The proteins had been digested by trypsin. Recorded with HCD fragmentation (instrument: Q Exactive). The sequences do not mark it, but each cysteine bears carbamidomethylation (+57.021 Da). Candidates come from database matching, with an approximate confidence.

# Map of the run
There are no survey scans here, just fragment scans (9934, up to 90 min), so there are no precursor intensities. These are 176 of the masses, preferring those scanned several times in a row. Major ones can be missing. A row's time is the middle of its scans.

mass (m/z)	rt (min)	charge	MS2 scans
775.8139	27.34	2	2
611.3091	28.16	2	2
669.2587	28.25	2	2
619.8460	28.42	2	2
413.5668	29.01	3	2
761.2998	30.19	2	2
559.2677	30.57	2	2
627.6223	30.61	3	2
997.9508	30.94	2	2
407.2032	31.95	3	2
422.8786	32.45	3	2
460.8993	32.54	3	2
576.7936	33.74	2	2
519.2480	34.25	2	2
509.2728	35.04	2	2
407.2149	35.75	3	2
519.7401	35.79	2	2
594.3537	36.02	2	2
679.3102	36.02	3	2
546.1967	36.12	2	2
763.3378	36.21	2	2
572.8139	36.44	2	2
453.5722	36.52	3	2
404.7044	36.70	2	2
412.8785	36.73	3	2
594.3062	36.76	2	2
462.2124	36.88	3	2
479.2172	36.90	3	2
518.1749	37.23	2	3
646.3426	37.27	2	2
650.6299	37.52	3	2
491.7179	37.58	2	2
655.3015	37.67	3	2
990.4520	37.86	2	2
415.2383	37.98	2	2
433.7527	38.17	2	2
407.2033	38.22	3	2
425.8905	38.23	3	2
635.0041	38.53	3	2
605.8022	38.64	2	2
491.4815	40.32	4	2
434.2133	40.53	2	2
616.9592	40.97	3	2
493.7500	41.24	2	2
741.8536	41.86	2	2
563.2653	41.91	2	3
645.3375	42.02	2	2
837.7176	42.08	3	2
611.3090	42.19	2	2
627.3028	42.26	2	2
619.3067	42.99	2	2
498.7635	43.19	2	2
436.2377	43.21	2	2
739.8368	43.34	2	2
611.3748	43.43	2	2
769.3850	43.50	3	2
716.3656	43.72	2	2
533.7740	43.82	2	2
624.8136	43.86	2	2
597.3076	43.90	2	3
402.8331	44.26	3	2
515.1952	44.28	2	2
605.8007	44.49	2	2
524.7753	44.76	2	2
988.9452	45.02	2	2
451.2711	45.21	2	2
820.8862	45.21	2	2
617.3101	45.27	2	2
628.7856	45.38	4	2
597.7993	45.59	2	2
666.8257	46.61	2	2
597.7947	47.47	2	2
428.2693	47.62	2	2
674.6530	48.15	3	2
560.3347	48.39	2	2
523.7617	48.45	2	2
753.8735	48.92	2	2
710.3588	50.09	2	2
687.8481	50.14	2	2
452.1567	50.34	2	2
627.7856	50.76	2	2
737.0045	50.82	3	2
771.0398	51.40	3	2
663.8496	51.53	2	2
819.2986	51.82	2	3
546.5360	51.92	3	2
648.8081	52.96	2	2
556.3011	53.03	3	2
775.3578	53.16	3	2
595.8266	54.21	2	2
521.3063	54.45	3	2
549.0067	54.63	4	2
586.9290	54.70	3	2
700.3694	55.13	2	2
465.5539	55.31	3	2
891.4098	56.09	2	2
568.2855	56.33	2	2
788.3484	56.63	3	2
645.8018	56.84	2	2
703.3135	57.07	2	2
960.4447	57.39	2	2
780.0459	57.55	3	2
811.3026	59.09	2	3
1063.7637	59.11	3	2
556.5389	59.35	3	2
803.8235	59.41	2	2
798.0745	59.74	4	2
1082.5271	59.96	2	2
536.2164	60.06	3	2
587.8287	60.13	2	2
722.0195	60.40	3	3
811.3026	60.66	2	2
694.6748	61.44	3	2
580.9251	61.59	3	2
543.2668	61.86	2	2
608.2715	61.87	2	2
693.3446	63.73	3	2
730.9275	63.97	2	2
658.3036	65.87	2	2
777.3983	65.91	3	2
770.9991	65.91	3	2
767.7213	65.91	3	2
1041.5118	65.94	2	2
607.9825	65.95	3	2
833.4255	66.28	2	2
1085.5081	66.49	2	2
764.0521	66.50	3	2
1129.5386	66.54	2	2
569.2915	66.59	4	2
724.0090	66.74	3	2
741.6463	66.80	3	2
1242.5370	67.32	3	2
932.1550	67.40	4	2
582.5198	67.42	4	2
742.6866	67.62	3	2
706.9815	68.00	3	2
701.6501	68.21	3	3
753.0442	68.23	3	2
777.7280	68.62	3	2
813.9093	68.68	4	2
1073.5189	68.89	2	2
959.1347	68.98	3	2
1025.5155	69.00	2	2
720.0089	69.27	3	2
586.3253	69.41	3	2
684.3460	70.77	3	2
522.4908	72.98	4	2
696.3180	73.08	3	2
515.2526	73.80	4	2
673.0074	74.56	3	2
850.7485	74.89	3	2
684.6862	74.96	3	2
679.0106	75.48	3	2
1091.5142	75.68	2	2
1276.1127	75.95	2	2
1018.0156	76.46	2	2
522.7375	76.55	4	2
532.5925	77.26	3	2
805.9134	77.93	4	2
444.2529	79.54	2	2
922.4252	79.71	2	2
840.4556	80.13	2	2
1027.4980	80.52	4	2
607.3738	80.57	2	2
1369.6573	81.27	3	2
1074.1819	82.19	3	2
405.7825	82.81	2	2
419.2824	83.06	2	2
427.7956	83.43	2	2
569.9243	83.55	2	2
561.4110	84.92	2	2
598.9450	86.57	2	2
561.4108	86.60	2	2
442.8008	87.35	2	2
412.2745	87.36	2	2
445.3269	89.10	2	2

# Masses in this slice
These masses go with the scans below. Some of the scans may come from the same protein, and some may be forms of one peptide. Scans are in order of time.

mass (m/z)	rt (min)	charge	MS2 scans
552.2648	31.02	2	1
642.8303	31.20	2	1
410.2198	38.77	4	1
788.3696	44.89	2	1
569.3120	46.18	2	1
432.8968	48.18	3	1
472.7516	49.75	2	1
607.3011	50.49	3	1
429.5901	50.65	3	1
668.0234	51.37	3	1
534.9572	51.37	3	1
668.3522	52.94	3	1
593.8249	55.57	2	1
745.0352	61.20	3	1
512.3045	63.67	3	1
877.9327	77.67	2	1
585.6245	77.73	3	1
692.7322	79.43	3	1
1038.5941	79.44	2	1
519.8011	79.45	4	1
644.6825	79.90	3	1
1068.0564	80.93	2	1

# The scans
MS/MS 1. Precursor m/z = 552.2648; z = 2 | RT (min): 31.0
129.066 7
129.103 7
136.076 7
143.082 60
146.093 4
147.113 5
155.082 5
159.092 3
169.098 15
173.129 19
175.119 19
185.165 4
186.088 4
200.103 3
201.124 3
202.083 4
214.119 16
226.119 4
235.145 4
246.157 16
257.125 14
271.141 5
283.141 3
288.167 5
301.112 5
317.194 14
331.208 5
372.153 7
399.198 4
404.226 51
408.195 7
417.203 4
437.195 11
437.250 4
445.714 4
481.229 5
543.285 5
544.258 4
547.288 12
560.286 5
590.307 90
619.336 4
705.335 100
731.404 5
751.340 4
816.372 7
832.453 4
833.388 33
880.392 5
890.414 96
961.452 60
Putative IDs:
1. AAAGQDWSAAR [confident]
Assigned peaks: 705.335 (y6), 890.414 (y8), 590.307 (y5), 143.082 (b2), 961.452 (y9), 404.226 (y4), 833.388 (y7), 175.119 (y1), 214.119 (b3), 246.157 (y2), 317.194 (y3), 257.125 (internal-AGQ), 437.195 (y8-NH3++), 129.066 (internal-AG), 816.372 (y7-NH3), 372.153 (internal-AGQD), 408.195 (y7-H2O++), 271.141 (b4), 481.229 (y9++), 301.112 (internal-GQD), 186.088 (internal-GQ), 445.714 (y8++), 417.203 (y7++), 399.198 (b5), 159.092 (immonium W), 200.103 (internal-AAG)

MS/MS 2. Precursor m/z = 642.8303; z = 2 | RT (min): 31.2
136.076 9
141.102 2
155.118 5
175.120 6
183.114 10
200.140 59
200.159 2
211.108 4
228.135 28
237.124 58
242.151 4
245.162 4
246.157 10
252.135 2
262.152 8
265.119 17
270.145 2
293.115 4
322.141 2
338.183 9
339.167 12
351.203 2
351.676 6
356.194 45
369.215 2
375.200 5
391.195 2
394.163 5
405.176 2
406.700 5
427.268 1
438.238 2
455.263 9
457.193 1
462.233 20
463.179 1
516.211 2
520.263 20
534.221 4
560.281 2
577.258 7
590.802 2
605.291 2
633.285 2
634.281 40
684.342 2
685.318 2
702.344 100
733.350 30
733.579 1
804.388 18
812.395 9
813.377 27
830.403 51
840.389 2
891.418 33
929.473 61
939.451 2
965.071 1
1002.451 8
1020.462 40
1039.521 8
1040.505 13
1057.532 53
Putative IDs:
1. NIQVQPTEEAR [confident]
Assigned peaks: 702.344 (y6), 929.473 (y8), 200.140 (a2), 1057.532 (y9), 830.403 (y7), 356.194 (b3), 228.135 (b2), 813.377 (y7-NH3), 520.263 (y9-H2O++), 1040.505 (y9-NH3), 339.167 (b3-NH3), 246.157 (y2), 455.263 (b4), 812.395 (y7-H2O), 338.183 (b3-H2O), 351.676 (y6++), 175.120 (y1), 406.700 (y7-H2O++), 375.200 (y3), 211.108 (b2-NH3), 242.151 (internal-IQ), 605.291 (y5), 685.318 (y6-NH3), 438.238 (b4-NH3), 427.268 (a4), 457.193 (internal-PTEE)

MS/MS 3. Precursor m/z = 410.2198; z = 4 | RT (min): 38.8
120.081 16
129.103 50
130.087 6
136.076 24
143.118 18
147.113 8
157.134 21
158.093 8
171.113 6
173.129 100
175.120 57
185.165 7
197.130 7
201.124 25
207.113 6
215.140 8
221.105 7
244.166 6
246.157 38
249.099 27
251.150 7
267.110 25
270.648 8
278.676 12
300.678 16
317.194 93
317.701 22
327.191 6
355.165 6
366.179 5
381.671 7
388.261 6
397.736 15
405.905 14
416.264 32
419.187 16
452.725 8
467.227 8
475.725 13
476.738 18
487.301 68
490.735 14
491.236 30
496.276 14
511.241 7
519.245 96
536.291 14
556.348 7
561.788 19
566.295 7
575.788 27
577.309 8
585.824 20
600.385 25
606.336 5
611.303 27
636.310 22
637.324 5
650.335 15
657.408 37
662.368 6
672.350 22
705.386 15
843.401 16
Putative IDs:
1. SLEHVYNHGIAVAAR picked at isotope +1 [confident]
Assigned peaks: 173.129 (a2), 519.245 (b9++), 317.194 (y3), 487.301 (y5), 175.120 (y1), 246.157 (y2), 657.408 (y7), 416.264 (y4), 491.236 (b8++ iso1), 611.303 (b11++), 249.099 (internal-EH-H2O), 575.788 (b10++), 267.110 (internal-EH), 600.385 (y6), 201.124 (b2), 136.076 (immonium Y), 585.824 (y11++), 143.118 (internal-GI-CO), 843.401 (b7), 397.736 (y8++), 536.291 (y10++), 490.735 (b8++), 467.227 (b4), 158.093 (y1-NH3), 577.309 (y11-NH3++), 566.295 (b5), 171.113 (internal-GI), 366.179 (internal-EHV)

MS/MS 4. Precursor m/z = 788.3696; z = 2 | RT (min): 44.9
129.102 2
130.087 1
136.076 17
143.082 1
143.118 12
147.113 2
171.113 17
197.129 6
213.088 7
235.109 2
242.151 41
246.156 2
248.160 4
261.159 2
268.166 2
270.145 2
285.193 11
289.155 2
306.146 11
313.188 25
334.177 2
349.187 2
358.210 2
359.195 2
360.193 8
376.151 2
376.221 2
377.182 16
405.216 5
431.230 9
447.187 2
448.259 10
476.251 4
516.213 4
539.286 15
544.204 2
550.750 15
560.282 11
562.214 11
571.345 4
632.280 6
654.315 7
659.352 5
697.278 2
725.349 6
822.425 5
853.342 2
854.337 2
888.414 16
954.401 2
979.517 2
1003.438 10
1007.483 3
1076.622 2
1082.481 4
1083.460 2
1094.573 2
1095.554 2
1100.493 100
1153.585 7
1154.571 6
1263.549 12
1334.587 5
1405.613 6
Putative IDs:
1. AVAAYPDYADYQTK [confident]
Assigned peaks: 1100.493 (y9), 242.151 (b3), 313.188 (b4), 136.076 (immonium Y), 171.113 (b2), 888.414 (y7), 539.286 (y4), 550.750 (y9++), 143.118 (a2), 1263.549 (y10), 306.146 (internal-AAY), 285.193 (a4), 562.214 (internal-PDYAD), 1003.438 (y8), 448.259 (a5), 654.315 (y5), 213.088 (internal-PD), 725.349 (y6), 632.280 (y10++), 405.216 (internal-VAAY), 1334.587 (y11), 1082.481 (y9-H2O), 476.251 (b5), 248.160 (y2), 376.151 (internal-YPD), 1083.460 (y9-NH3), 447.187 (internal-AYPD), 376.221 (y3), 235.109 (internal-AY), 358.210 (y3-H2O), 129.102 (y1-H2O), 359.195 (y3-NH3), 147.113 (y1), 143.082 (internal-AA), 130.087 (y1-NH3)

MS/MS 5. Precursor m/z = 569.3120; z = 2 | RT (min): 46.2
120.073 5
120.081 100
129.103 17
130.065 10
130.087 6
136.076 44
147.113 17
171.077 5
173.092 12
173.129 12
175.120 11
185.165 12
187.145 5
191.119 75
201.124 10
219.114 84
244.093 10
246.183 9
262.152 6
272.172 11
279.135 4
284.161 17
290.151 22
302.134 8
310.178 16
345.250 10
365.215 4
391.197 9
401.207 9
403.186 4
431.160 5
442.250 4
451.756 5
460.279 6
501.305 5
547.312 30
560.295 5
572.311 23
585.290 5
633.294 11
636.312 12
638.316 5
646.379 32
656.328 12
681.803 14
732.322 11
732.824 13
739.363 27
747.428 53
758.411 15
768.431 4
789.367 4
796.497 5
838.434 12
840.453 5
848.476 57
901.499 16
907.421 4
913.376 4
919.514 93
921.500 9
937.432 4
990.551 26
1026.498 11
Putative IDs:
1. FAATTVSDVVK [confident]
Assigned peaks: 120.081 (immonium F), 919.514 (y9), 219.114 (b2), 191.119 (a2), 848.476 (y8), 747.428 (y7), 646.379 (y6), 547.312 (y5), 990.551 (y10), 290.151 (b3), 129.103 (y1-H2O), 147.113 (y1), 901.499 (y9-H2O), 173.092 (internal-AT), 173.129 (internal-TV-CO), 201.124 (internal-TV), 345.250 (y3), 391.197 (b4), 246.183 (y2), 401.207 (internal-VSDV), 302.134 (internal-VSD), 460.279 (y4), 130.087 (y1-NH3), 403.186 (internal-TVSD), 365.215 (y7-H2O++)

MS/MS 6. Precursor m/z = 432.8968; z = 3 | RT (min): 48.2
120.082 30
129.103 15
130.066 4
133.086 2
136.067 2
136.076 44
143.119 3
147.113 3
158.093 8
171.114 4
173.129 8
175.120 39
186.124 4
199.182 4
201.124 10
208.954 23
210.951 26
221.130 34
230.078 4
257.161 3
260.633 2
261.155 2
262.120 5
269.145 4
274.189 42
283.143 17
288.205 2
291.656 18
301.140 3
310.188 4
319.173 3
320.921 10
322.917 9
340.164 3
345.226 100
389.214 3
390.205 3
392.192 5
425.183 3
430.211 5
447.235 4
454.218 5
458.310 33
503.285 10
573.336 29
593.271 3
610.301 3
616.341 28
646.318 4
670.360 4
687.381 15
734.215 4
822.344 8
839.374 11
Putative IDs:
1. GKNFYNDLAVR [confident]
Assigned peaks: 345.226 (y3), 136.076 (immonium Y), 274.189 (y2), 175.120 (y1), 458.310 (y4), 120.082 (immonium F), 573.336 (y5), 283.143 (b3-NH3), 687.381 (y6), 839.374 (b7), 822.344 (b7-NH3), 158.093 (y1-NH3), 430.211 (b4-NH3), 262.120 (internal-NF), 670.360 (y6-NH3), 230.078 (internal-ND), 447.235 (b4), 171.114 (internal-AV), 186.124 (b2), 257.161 (y2-NH3), 610.301 (b5), 425.183 (internal-NFY), 593.271 (b5-NH3), 143.119 (internal-AV-CO)

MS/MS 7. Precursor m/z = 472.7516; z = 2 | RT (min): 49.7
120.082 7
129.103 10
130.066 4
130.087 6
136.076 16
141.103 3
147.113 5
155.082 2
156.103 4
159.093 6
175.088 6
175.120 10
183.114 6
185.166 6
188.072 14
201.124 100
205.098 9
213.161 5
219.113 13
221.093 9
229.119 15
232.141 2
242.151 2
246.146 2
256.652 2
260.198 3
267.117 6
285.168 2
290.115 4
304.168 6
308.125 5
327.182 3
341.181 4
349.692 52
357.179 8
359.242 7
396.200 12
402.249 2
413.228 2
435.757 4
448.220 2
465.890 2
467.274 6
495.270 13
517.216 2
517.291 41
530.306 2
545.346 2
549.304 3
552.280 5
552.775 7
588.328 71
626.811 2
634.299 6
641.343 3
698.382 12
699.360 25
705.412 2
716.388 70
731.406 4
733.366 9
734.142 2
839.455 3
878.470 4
Putative IDs:
1. DIQAGRVW [confident]
Assigned peaks: 201.124 (a2), 588.328 (y5), 716.388 (y6), 517.291 (y4), 699.360 (y6-NH3), 229.119 (b2), 205.098 (y1), 357.179 (b3), 159.093 (immonium W), 304.168 (y2), 641.343 (b6), 285.168 (internal-AGR), 413.228 (internal-QAGR), 242.151 (internal-IQ)

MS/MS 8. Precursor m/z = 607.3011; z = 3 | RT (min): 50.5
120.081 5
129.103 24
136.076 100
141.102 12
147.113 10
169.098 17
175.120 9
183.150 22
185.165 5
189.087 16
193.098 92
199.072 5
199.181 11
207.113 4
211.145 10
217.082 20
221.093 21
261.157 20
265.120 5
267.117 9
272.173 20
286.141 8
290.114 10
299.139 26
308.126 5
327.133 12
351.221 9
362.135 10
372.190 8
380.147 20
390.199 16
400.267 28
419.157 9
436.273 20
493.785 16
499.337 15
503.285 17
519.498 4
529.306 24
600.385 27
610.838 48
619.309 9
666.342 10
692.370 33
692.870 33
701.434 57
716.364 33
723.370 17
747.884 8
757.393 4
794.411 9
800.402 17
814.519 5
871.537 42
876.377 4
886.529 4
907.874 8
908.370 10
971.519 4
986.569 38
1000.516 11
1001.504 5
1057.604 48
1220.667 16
Putative IDs:
1. GYSEYYADGLTTVKPR [confident]
Assigned peaks: 136.076 (immonium Y), 193.098 (a2), 701.434 (y6), 1057.604 (y10), 610.838 (y11++), 871.537 (y8), 986.569 (y9), 692.870 (y12++ iso1), 692.370 (y12++), 400.267 (y3), 600.385 (y5), 299.139 (internal-YY-CO), 529.306 (y10++), 221.093 (b2), 436.273 (y8++), 217.082 (internal-SE), 272.173 (y2), 380.147 (internal-YSE), 800.402 (y14++), 1220.667 (y11), 493.785 (y9++), 189.087 (internal-SE-CO), 499.337 (y4), 327.133 (internal-YY), 290.114 (b3-H2O), 362.135 (internal-YSE-H2O), 351.221 (y6++), 419.157 (b4-H2O), 175.120 (y1), 286.141 (internal-DGL), 747.884 (y13-H2O++), 814.519 (y7), 199.072 (internal-SE-H2O), 308.126 (b3)

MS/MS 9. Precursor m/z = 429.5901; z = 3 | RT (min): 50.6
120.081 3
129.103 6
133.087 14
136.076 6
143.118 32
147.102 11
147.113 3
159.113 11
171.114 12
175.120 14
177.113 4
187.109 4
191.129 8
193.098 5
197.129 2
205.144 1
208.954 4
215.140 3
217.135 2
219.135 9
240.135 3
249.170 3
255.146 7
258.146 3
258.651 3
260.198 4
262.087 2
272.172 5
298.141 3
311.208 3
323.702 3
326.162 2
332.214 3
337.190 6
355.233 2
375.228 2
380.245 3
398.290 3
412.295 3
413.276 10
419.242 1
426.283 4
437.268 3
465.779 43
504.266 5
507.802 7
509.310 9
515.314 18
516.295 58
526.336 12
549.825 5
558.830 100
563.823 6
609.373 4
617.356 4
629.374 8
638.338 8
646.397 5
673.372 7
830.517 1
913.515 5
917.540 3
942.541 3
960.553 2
Putative IDs:
1. GLSVGNITTLRR [confident]
Assigned peaks: 558.830 (y10++), 465.779 (y8++), 143.118 (a2), 515.314 (y9++), 175.120 (y1), 171.114 (b2), 159.113 (internal-SV-CO), 629.374 (y5-NH3), 646.397 (y5), 549.825 (y10-H2O++), 187.109 (internal-SV), 437.268 (y7++), 240.135 (b3-H2O), 323.702 (y5++), 215.140 (internal-IT), 258.146 (b3), 380.245 (y6++), 197.129 (internal-IT-H2O)

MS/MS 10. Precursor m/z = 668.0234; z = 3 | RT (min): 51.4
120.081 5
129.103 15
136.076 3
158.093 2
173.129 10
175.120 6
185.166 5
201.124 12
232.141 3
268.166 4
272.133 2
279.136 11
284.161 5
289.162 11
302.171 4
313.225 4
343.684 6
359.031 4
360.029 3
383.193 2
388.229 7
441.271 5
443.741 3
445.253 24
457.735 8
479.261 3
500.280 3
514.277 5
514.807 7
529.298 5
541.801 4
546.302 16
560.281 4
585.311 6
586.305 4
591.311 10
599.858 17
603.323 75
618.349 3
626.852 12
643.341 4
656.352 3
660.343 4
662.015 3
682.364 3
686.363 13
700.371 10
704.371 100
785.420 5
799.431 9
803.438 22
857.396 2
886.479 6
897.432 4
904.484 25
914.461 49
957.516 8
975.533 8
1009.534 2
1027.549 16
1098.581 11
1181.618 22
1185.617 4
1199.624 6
Putative IDs:
1. KLATDNGVDLATVTGTGVGGR [confident]
Assigned peaks: 704.371 (y8), 603.323 (y7), 914.461 (b9), 904.484 (y10), 445.253 (y5), 1181.618 (b12-H2O), 803.438 (y9), 546.302 (y6), 1027.549 (b10), 686.363 (y8-H2O), 201.124 (internal-TV), 1098.581 (b11), 289.162 (y3), 173.129 (internal-TV-CO), 591.311 (b12-H2O++), 700.371 (b7), 799.431 (b8), 975.533 (y11), 957.516 (y11-H2O), 457.735 (b9++), 388.229 (y4), 585.311 (y7-H2O), 343.684 (y8-H2O++), 1199.624 (b12), 175.120 (y1), 886.479 (y10-H2O), 514.277 (b10++), 284.161 (internal-TVT-H2O), 529.298 (b5), 785.420 (y9-H2O), 302.171 (internal-TVT), 897.432 (b9-NH3), 313.225 (b3), 1185.617 (y13-H2O), 643.341 (b6), 443.741 (y10-H2O++), 479.261 (y11-H2O++), 232.141 (y2), 662.015 (precursor-H2O+++), 158.093 (y1-NH3), 272.133 (y3-NH3), 1009.534 (b10-H2O)

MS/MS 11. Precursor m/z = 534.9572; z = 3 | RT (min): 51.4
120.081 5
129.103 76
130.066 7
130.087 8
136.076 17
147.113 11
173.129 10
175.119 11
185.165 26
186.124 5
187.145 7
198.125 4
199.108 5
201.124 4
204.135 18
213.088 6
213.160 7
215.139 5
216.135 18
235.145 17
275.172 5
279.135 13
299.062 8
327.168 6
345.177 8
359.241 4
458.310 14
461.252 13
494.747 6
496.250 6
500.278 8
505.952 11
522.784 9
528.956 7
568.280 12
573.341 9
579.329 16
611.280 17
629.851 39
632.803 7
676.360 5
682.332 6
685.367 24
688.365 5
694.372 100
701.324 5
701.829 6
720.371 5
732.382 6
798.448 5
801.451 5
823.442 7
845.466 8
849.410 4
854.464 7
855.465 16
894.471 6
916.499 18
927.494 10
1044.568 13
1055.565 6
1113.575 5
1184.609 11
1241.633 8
Putative IDs:
1. SKETLQAIRDWAGK [confident]
Assigned peaks: 694.372 (y12++), 129.103 (y1-H2O), 629.851 (y11++), 685.367 (y12-H2O++), 204.135 (y2), 916.499 (y8), 216.135 (b2), 579.329 (y10++), 461.252 (y4), 1044.568 (y9), 147.113 (y1), 505.952 (y13+++), 522.784 (y9++), 845.466 (y7), 130.087 (y1-NH3), 345.177 (b3), 528.956 (precursor-H2O+++), 187.145 (internal-TL-CO), 854.464 (b8-NH3), 327.168 (b3-H2O), 732.382 (y6), 275.172 (y3), 720.371 (b13-NH3++), 186.124 (y2-H2O), 215.139 (internal-TL), 199.108 (b2-NH3), 198.125 (b2-H2O)

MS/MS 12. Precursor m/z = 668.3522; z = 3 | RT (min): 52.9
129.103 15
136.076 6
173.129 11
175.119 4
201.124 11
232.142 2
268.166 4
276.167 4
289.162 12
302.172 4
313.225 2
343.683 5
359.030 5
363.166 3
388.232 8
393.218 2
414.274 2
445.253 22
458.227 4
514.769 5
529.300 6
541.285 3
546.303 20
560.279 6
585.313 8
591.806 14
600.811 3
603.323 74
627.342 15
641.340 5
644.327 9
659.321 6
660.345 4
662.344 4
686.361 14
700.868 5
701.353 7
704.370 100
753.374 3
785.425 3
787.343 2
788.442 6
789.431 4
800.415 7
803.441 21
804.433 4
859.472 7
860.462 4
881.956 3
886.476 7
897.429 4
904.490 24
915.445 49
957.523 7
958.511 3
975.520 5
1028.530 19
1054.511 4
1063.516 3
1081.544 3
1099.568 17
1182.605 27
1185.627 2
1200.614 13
Relative to scan 10, this peptide measures about 0.99 Da heavier. Shared peaks include scan 10's y4, y5, y6, y7, y8, y9, y10 and y11. Moved by the same mass, divided by the ion's charge: scan 10's b6 to 644.327, b7 to 701.353, b8 to 800.415, b9 to 915.445, b9++ to 458.227.
Putative IDs:
1. KLATDN(+0.98)GVDLATVTGTGVGGR [confident]
Assigned peaks: 704.370 (y8), 603.323 (y7), 915.445 (b9), 1182.605 (b12-H2O), 904.490 (y10), 445.253 (y5), 803.441 (y9), 546.303 (y6), 1028.530 (b10), 1099.568 (b11), 686.361 (y8-H2O), 591.806 (b12-H2O++), 1200.614 (b12), 289.162 (y3), 173.129 (internal-TV-CO), 201.124 (internal-TV), 644.327 (b6), 388.232 (y4), 585.313 (y7-H2O), 957.523 (y11-H2O), 886.476 (y10-H2O), 800.415 (b8), 701.353 (b7), 529.300 (b5), 343.683 (y8-H2O++), 514.769 (b10++), 975.520 (y11), 700.868 (b14++), 641.340 (b13-H2O++), 897.429 (b9-H2O), 175.119 (y1), 458.227 (b9++), 302.172 (internal-TVT), 662.344 (precursor-H2O+++), 600.811 (b12++), 785.425 (y9-H2O), 541.285 (b11-H2O++), 313.225 (b3), 232.142 (y2), 393.218 (y9-H2O++), 1185.627 (y13-H2O), 414.274 (b4)

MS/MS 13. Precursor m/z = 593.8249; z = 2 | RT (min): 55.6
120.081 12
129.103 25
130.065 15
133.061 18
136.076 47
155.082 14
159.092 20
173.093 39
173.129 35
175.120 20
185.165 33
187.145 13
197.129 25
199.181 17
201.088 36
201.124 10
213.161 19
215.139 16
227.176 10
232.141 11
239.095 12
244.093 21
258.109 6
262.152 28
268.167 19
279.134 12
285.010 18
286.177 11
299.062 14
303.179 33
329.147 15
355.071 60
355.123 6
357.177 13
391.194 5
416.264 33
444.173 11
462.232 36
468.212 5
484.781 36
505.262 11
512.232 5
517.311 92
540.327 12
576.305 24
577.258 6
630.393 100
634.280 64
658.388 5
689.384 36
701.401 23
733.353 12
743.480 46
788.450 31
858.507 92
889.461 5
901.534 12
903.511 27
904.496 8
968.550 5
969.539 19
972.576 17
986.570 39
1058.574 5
Putative IDs:
1. AEQDLLTIAGR [confident]
Assigned peaks: 630.393 (y6), 517.311 (y5), 858.507 (y8), 743.480 (y7), 173.093 (a2), 986.570 (y9), 484.781 (y9-H2O++), 201.088 (b2), 416.264 (y4), 303.179 (y3), 197.129 (internal-LT-H2O), 244.093 (internal-QD), 175.120 (y1), 268.167 (internal-TIA-H2O), 969.539 (y9-NH3), 199.181 (internal-LL-CO), 215.139 (internal-LT), 329.147 (b3), 357.177 (internal-QDL), 187.145 (internal-LT-CO), 286.177 (internal-TIA), 232.141 (y2), 444.173 (b4), 227.176 (internal-LL), 258.109 (internal-EQ), 968.550 (y9-H2O)

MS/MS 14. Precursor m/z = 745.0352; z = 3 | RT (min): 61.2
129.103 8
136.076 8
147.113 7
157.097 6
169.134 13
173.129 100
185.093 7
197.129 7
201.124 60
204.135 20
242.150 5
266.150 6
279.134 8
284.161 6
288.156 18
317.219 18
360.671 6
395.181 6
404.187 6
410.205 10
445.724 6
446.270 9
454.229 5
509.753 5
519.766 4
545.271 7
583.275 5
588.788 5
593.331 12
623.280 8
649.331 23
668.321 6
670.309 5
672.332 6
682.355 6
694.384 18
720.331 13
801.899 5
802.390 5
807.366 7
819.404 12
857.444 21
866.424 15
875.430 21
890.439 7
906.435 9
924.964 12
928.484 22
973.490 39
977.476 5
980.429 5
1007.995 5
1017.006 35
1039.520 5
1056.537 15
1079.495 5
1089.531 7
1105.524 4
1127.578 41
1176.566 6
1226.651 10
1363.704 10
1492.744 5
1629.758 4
Putative IDs:
1. SLSPVEQEHVAQAYTFELGK [probable]
Assigned peaks: 173.129 (a2), 201.124 (b2), 1127.578 (y10), 973.490 (y17++), 1017.006 (y18++), 649.331 (y17+++), 928.484 (y8), 857.444 (y7), 875.430 (y15++), 204.135 (y2), 694.384 (y6), 317.219 (y3), 288.156 (b3), 1056.537 (y9), 866.424 (y15-H2O++), 720.331 (internal-PVEQEH), 169.134 (internal-PV-CO), 593.331 (y5), 924.964 (y16++), 1226.651 (y11), 1363.704 (y12), 129.103 (y1-H2O), 136.076 (immonium Y), 185.093 (internal-SP), 197.129 (internal-PV), 545.271 (b10-NH3++), 147.113 (y1), 1089.531 (b10-NH3), 682.355 (y12++), 157.097 (internal-SP-CO), 266.150 (internal-SPV-H2O), 284.161 (internal-SPV), 1492.744 (y13), 801.899 (y14-H2O++), 802.390 (y14-NH3++), 454.229 (internal-PVEQ), 1007.995 (y18-H2O++), 1039.520 (y9-NH3), 583.275 (internal-PVEQE), 519.766 (y9-H2O++)

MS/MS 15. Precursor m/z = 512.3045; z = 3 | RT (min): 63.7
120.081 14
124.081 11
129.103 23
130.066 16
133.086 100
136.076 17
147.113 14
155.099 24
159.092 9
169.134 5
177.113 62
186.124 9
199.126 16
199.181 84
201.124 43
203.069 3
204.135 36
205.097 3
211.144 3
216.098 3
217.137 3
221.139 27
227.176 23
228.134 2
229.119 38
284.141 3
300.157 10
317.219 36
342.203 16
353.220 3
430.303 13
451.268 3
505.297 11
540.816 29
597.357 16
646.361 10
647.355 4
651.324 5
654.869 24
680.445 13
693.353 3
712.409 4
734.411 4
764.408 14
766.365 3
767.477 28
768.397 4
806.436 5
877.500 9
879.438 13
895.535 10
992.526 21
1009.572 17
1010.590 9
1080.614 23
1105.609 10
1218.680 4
Putative IDs:
1. LLDLANQSHLILGK [confident]
Assigned peaks: 199.181 (a2), 201.124 (internal-LD-CO), 229.119 (internal-LD), 204.135 (y2), 317.219 (y3), 540.816 (y10++), 767.477 (y7), 654.869 (y12++), 227.176 (b2), 1080.614 (y10), 129.103 (y1-H2O), 992.526 (b9), 1009.572 (y9), 597.357 (y11++), 342.203 (b3), 147.113 (y1), 430.303 (y4), 680.445 (y6), 505.297 (y9++), 1105.609 (b10), 895.535 (y8), 300.157 (internal-DLA), 646.361 (y12-NH3++), 186.124 (y2-H2O), 1218.680 (b11), 451.268 (internal-SHLI), 216.098 (internal-QS)

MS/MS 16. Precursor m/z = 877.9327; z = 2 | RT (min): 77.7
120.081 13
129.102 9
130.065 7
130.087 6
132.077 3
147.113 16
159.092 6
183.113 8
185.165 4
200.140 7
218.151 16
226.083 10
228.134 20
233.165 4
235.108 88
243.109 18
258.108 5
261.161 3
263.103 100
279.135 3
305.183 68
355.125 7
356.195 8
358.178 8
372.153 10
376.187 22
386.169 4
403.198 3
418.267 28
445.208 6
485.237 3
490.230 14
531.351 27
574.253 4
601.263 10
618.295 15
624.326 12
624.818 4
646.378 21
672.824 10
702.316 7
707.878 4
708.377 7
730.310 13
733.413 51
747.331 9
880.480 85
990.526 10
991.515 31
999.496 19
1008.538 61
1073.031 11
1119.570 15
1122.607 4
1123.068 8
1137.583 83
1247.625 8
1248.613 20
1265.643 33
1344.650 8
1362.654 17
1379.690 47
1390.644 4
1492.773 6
Putative IDs:
1. DFLNQEQFSDLLSAK [confident]
Assigned peaks: 263.103 (b2), 235.108 (a2), 880.480 (y8), 1137.583 (y10), 305.183 (y3), 1008.538 (y9), 733.413 (y7), 1379.690 (y12), 1265.643 (y11), 991.515 (y9-NH3), 418.267 (y4), 531.351 (y5), 376.187 (b3), 646.378 (y6), 1248.613 (y11-NH3), 228.134 (internal-LN), 243.109 (internal-NQ), 1362.654 (y12-NH3), 147.113 (y1), 218.151 (y2), 618.295 (b5), 1119.570 (y10-H2O), 490.230 (b4), 120.081 (immonium F), 730.310 (b6-NH3), 990.526 (y9-H2O), 372.153 (internal-NQE), 601.263 (b5-NH3), 129.102 (y1-H2O), 747.331 (b6), 358.178 (b3-H2O), 356.195 (internal-LNQ), 1247.625 (y11-H2O), 200.140 (y2-H2O), 130.087 (y1-NH3), 1492.773 (y13), 258.108 (internal-QE), 233.165 (internal-FL-CO), 386.169 (internal-QEQ), 261.161 (internal-FL), 485.237 (internal-LNQE)

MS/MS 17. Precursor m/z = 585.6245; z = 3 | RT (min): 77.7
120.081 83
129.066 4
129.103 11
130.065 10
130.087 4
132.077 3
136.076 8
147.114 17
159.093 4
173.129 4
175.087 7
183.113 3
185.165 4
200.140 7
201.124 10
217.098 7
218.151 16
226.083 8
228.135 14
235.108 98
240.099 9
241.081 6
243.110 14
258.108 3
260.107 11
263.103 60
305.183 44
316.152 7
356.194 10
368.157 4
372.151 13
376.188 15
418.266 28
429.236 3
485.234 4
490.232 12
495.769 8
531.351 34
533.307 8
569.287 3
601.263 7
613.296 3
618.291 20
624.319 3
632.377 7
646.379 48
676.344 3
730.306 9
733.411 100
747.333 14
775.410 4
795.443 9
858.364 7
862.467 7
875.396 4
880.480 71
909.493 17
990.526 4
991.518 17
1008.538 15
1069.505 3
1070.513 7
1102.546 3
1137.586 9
Same neutral mass as scan 16, in a different charge state and at about the same time. The peaks in common include scan 16's y3, y4, y5, y6, y7, y8, y9 and y10.
Putative IDs:
1. DFLNQEQFSDLLSAK [confident]
Assigned peaks: 733.411 (y7), 235.108 (a2), 120.081 (immonium F), 880.480 (y8), 263.103 (b2), 646.379 (y6), 305.183 (y3), 531.351 (y5), 418.266 (y4), 618.291 (b5), 147.114 (y1), 991.518 (y9-NH3), 218.151 (y2), 376.188 (b3), 1008.538 (y9), 747.333 (b6), 228.135 (internal-LN), 243.110 (internal-NQ), 372.151 (internal-NQE), 490.232 (b4), 129.103 (y1-H2O), 356.194 (internal-LNQ), 201.124 (y2-NH3), 1137.586 (y10), 240.099 (internal-QE-H2O), 730.306 (b6-NH3), 495.769 (y9-H2O++), 316.152 (internal-SDL), 858.364 (b7-NH3), 601.263 (b5-NH3), 200.140 (y2-H2O), 862.467 (y8-H2O), 130.087 (y1-NH3), 485.234 (internal-LNQE), 990.526 (y9-H2O), 875.396 (b7), 258.108 (internal-QE), 624.319 (y11-H2O++), 429.236 (internal-SDLL)

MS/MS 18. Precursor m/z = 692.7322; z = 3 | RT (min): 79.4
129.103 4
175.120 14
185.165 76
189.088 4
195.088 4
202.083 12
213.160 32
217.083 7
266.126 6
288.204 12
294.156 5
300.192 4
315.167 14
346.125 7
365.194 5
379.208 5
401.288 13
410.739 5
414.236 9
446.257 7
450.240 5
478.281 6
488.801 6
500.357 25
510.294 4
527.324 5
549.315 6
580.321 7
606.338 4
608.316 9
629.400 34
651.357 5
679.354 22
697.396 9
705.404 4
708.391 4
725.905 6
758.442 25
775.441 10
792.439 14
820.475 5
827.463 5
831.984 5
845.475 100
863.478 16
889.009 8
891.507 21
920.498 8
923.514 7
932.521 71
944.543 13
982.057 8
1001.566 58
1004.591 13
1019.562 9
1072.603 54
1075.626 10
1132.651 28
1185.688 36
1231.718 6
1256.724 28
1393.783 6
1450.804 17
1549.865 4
Putative IDs:
1. LVSNIVGHALAGVSEEVLLR [confident]
Assigned peaks: 845.475 (y7), 185.165 (a2), 932.521 (y18++), 1001.566 (y9), 1072.603 (y10), 1185.688 (y11), 629.400 (y5), 213.160 (b2), 1132.651 (b12), 1256.724 (y12), 500.357 (y4), 758.442 (y6), 891.507 (b9), 1450.804 (y14), 175.120 (y1), 315.167 (internal-SNI), 1004.591 (b10), 401.288 (y3), 944.543 (y8), 202.083 (internal-SN), 288.204 (y2), 1075.626 (b11), 775.441 (y15++), 697.396 (y13++), 414.236 (b4), 982.057 (y19++), 889.009 (y17++), 217.083 (internal-SE), 923.514 (y18-H2O++), 446.257 (b9++), 346.125 (internal-SEE), 1393.783 (y13), 266.126 (internal-GHA), 725.905 (y14++), 1231.718 (b13), 820.475 (b8), 831.984 (y16++), 365.194 (internal-VGHA), 410.739 (b8++), 527.324 (b5), 827.463 (y7-H2O), 294.156 (internal-VGH), 379.208 (internal-GHAL), 510.294 (b5-NH3), 195.088 (internal-GH), 189.088 (internal-SE-CO), 1549.865 (y15), 300.192 (b3)

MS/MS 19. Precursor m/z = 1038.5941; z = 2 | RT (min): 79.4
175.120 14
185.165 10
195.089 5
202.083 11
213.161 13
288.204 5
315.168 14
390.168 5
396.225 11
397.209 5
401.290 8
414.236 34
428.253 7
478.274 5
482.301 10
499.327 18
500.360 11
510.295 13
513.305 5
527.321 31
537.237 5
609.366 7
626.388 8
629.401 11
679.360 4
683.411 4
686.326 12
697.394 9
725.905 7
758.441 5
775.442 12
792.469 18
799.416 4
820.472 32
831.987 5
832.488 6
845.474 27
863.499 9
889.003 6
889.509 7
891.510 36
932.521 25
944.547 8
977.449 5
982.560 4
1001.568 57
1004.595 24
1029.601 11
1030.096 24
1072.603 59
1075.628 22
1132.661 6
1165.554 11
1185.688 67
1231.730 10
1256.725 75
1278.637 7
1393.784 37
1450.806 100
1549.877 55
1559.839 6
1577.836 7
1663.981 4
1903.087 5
The same neutral mass as scan 18, in a different charge state and at about the same time. Recurring here: that scan's y13++, y14, y14++, y15, y15++, y16++, y17++ and y18++.
Putative IDs:
1. LVSNIVGHALAGVSEEVLLR [confident]
Assigned peaks: 1450.806 (y14), 1256.725 (y12), 1185.688 (y11), 1072.603 (y10), 1001.568 (y9), 1549.877 (y15), 1393.784 (y13), 891.510 (b9), 414.236 (b4), 820.472 (b8), 527.321 (b5), 845.474 (y7), 932.521 (y18++), 1004.595 (b10), 1030.096 (precursor-NH3++), 1075.628 (b11), 499.327 (a5), 315.168 (internal-SNI), 175.120 (y1), 213.161 (b2), 510.295 (b5-NH3), 775.442 (y15++), 396.225 (b4-H2O), 500.360 (y4), 1029.601 (precursor-H2O++), 629.401 (y5), 202.083 (internal-SN), 185.165 (a2), 1231.730 (b13), 697.394 (y13++), 626.388 (b6), 944.547 (y8), 401.290 (y3), 725.905 (y14++), 609.366 (b6-NH3), 889.509 (y17++ iso1), 832.488 (y16++ iso1), 1132.661 (b12), 889.003 (y17++), 397.209 (b4-NH3), 758.441 (y6), 195.089 (internal-GH), 288.204 (y2), 831.987 (y16++), 683.411 (b7)

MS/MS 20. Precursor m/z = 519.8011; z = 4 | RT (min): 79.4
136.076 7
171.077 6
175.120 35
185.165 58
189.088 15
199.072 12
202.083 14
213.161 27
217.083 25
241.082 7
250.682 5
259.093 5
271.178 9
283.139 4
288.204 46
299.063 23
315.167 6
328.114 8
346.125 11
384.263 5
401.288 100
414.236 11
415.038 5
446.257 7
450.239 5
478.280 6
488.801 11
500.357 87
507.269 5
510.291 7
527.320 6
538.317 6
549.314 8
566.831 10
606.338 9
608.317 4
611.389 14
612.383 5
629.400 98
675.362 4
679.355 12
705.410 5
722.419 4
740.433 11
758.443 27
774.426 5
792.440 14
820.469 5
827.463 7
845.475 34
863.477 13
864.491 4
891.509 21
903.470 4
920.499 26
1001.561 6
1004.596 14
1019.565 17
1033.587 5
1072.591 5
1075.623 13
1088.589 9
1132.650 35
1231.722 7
Same neutral mass as scan 18, at another charge and at about the same time. Recurring here: scan 18's y1, y2, y3, y4, y5, y6, y7 and y9.
Putative IDs:
1. LVSNIVGHALAGVSEEVLLR [confident]
Assigned peaks: 401.288 (y3), 629.400 (y5), 500.357 (y4), 185.165 (a2), 288.204 (y2), 1132.650 (b12), 175.120 (y1), 845.475 (y7), 758.443 (y6), 213.161 (b2), 217.083 (internal-SE), 891.509 (b9), 189.088 (internal-SE-CO), 1004.596 (b10), 611.389 (y5-H2O), 202.083 (internal-SN), 1075.623 (b11), 199.072 (internal-SE-H2O), 740.433 (y6-H2O), 414.236 (b4), 346.125 (internal-SEE), 566.831 (b12++), 271.178 (y2-NH3), 328.114 (internal-SEE-H2O), 827.463 (y7-H2O), 1231.722 (b13), 510.291 (b5-NH3), 446.257 (b9++), 241.082 (internal-EE-H2O), 527.320 (b5), 315.167 (internal-SNI), 538.317 (b11++), 1001.561 (y9), 820.469 (b8), 384.263 (y3-NH3), 250.682 (y4++), 259.093 (internal-EE)

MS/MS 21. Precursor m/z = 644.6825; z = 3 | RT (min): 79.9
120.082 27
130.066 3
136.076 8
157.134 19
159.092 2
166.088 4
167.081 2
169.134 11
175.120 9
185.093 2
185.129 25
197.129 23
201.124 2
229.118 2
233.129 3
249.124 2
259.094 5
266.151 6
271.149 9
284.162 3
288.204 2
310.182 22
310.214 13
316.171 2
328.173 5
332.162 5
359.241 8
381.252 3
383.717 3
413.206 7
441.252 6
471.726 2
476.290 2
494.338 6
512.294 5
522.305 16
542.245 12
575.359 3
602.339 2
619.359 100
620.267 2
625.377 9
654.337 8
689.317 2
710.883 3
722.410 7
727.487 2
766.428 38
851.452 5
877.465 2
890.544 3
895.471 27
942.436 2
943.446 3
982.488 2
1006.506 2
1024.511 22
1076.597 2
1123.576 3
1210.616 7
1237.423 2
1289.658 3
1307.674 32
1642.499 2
Putative IDs:
1. ALMPVLPSVEEFPYAIR [confident]
Assigned peaks: 619.359 (y5), 766.428 (y6), 1307.674 (y11), 120.082 (immonium F), 895.471 (y7), 185.129 (b2), 197.129 (internal-PV), 310.182 (y5++), 1024.511 (y8), 157.134 (a2), 522.305 (y4), 310.214 (internal-PVL), 542.245 (internal-PSVEE), 169.134 (internal-PV-CO), 175.120 (y1), 625.377 (b6), 654.337 (y11++), 136.076 (immonium Y), 359.241 (y3), 1210.616 (y10), 413.206 (internal-PSVE), 266.151 (internal-PSV-H2O), 441.252 (internal-LMPV), 332.162 (internal-PYA), 259.094 (internal-EE), 328.173 (internal-MPV), 512.294 (b5), 284.162 (internal-PSV), 383.717 (y6++), 1123.576 (y9), 710.883 (y12++), 1289.658 (y11-H2O), 185.093 (internal-PS), 229.118 (internal-VE), 201.124 (internal-VE-CO), 167.081 (internal-PS-H2O), 877.465 (y7-H2O), 316.171 (b3), 1006.506 (y8-H2O), 288.204 (y2), 689.317 (internal-PSVEEF)

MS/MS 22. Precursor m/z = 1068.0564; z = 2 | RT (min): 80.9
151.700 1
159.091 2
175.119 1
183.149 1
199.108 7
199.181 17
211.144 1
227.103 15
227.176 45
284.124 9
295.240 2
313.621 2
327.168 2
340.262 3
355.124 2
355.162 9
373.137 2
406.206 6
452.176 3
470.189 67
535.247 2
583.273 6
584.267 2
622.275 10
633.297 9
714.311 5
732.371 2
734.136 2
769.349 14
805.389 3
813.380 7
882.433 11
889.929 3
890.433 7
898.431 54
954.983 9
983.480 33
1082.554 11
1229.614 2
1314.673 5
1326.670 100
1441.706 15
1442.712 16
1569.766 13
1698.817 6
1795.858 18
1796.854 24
Putative IDs:
1. ILIPEGADPFVTLFSESSGR [confident]
Assigned peaks: 1326.670 (y12), 470.189 (internal-PEGAD), 898.431 (y17++), 227.176 (b2), 983.480 (y9), 1796.854 (y17 iso1), 1795.858 (y17), 199.181 (a2), 1442.712 (y13 iso1), 1441.706 (y13), 227.103 (internal-PE), 769.349 (y7), 1569.766 (y15), 1082.554 (y10), 882.433 (y8), 622.275 (y6), 284.124 (internal-PEG), 954.983 (y18++), 355.162 (internal-PEGA), 199.108 (internal-PE-CO), 406.206 (y4), 1698.817 (y16), 340.262 (b3), 889.929 (y17-NH3++), 1229.614 (y11), 373.137 (internal-EGAD), 535.247 (y5), 211.144 (internal-IP), 183.149 (internal-IP-CO), 175.119 (y1)

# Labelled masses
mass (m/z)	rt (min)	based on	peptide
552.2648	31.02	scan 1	AAAGQDWSAAR
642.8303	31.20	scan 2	NIQVQPTEEAR
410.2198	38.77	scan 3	SLEHVYNHGIAVAAR picked at isotope +1
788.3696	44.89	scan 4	AVAAYPDYADYQTK
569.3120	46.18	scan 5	FAATTVSDVVK
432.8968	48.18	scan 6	GKNFYNDLAVR
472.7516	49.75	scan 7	DIQAGRVW
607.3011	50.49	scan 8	GYSEYYADGLTTVKPR
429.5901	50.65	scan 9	GLSVGNITTLRR
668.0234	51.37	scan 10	KLATDNGVDLATVTGTGVGGR
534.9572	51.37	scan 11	SKETLQAIRDWAGK
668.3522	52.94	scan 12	KLATDN(+0.98)GVDLATVTGTGVGGR
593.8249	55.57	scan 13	AEQDLLTIAGR
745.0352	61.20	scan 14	SLSPVEQEHVAQAYTFELGK
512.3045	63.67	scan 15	LLDLANQSHLILGK
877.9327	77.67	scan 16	DFLNQEQFSDLLSAK
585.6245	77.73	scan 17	DFLNQEQFSDLLSAK
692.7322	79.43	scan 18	LVSNIVGHALAGVSEEVLLR
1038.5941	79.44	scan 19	LVSNIVGHALAGVSEEVLLR
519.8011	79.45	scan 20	LVSNIVGHALAGVSEEVLLR
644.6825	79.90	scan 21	ALMPVLPSVEEFPYAIR
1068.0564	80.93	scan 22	ILIPEGADPFVTLFSESSGR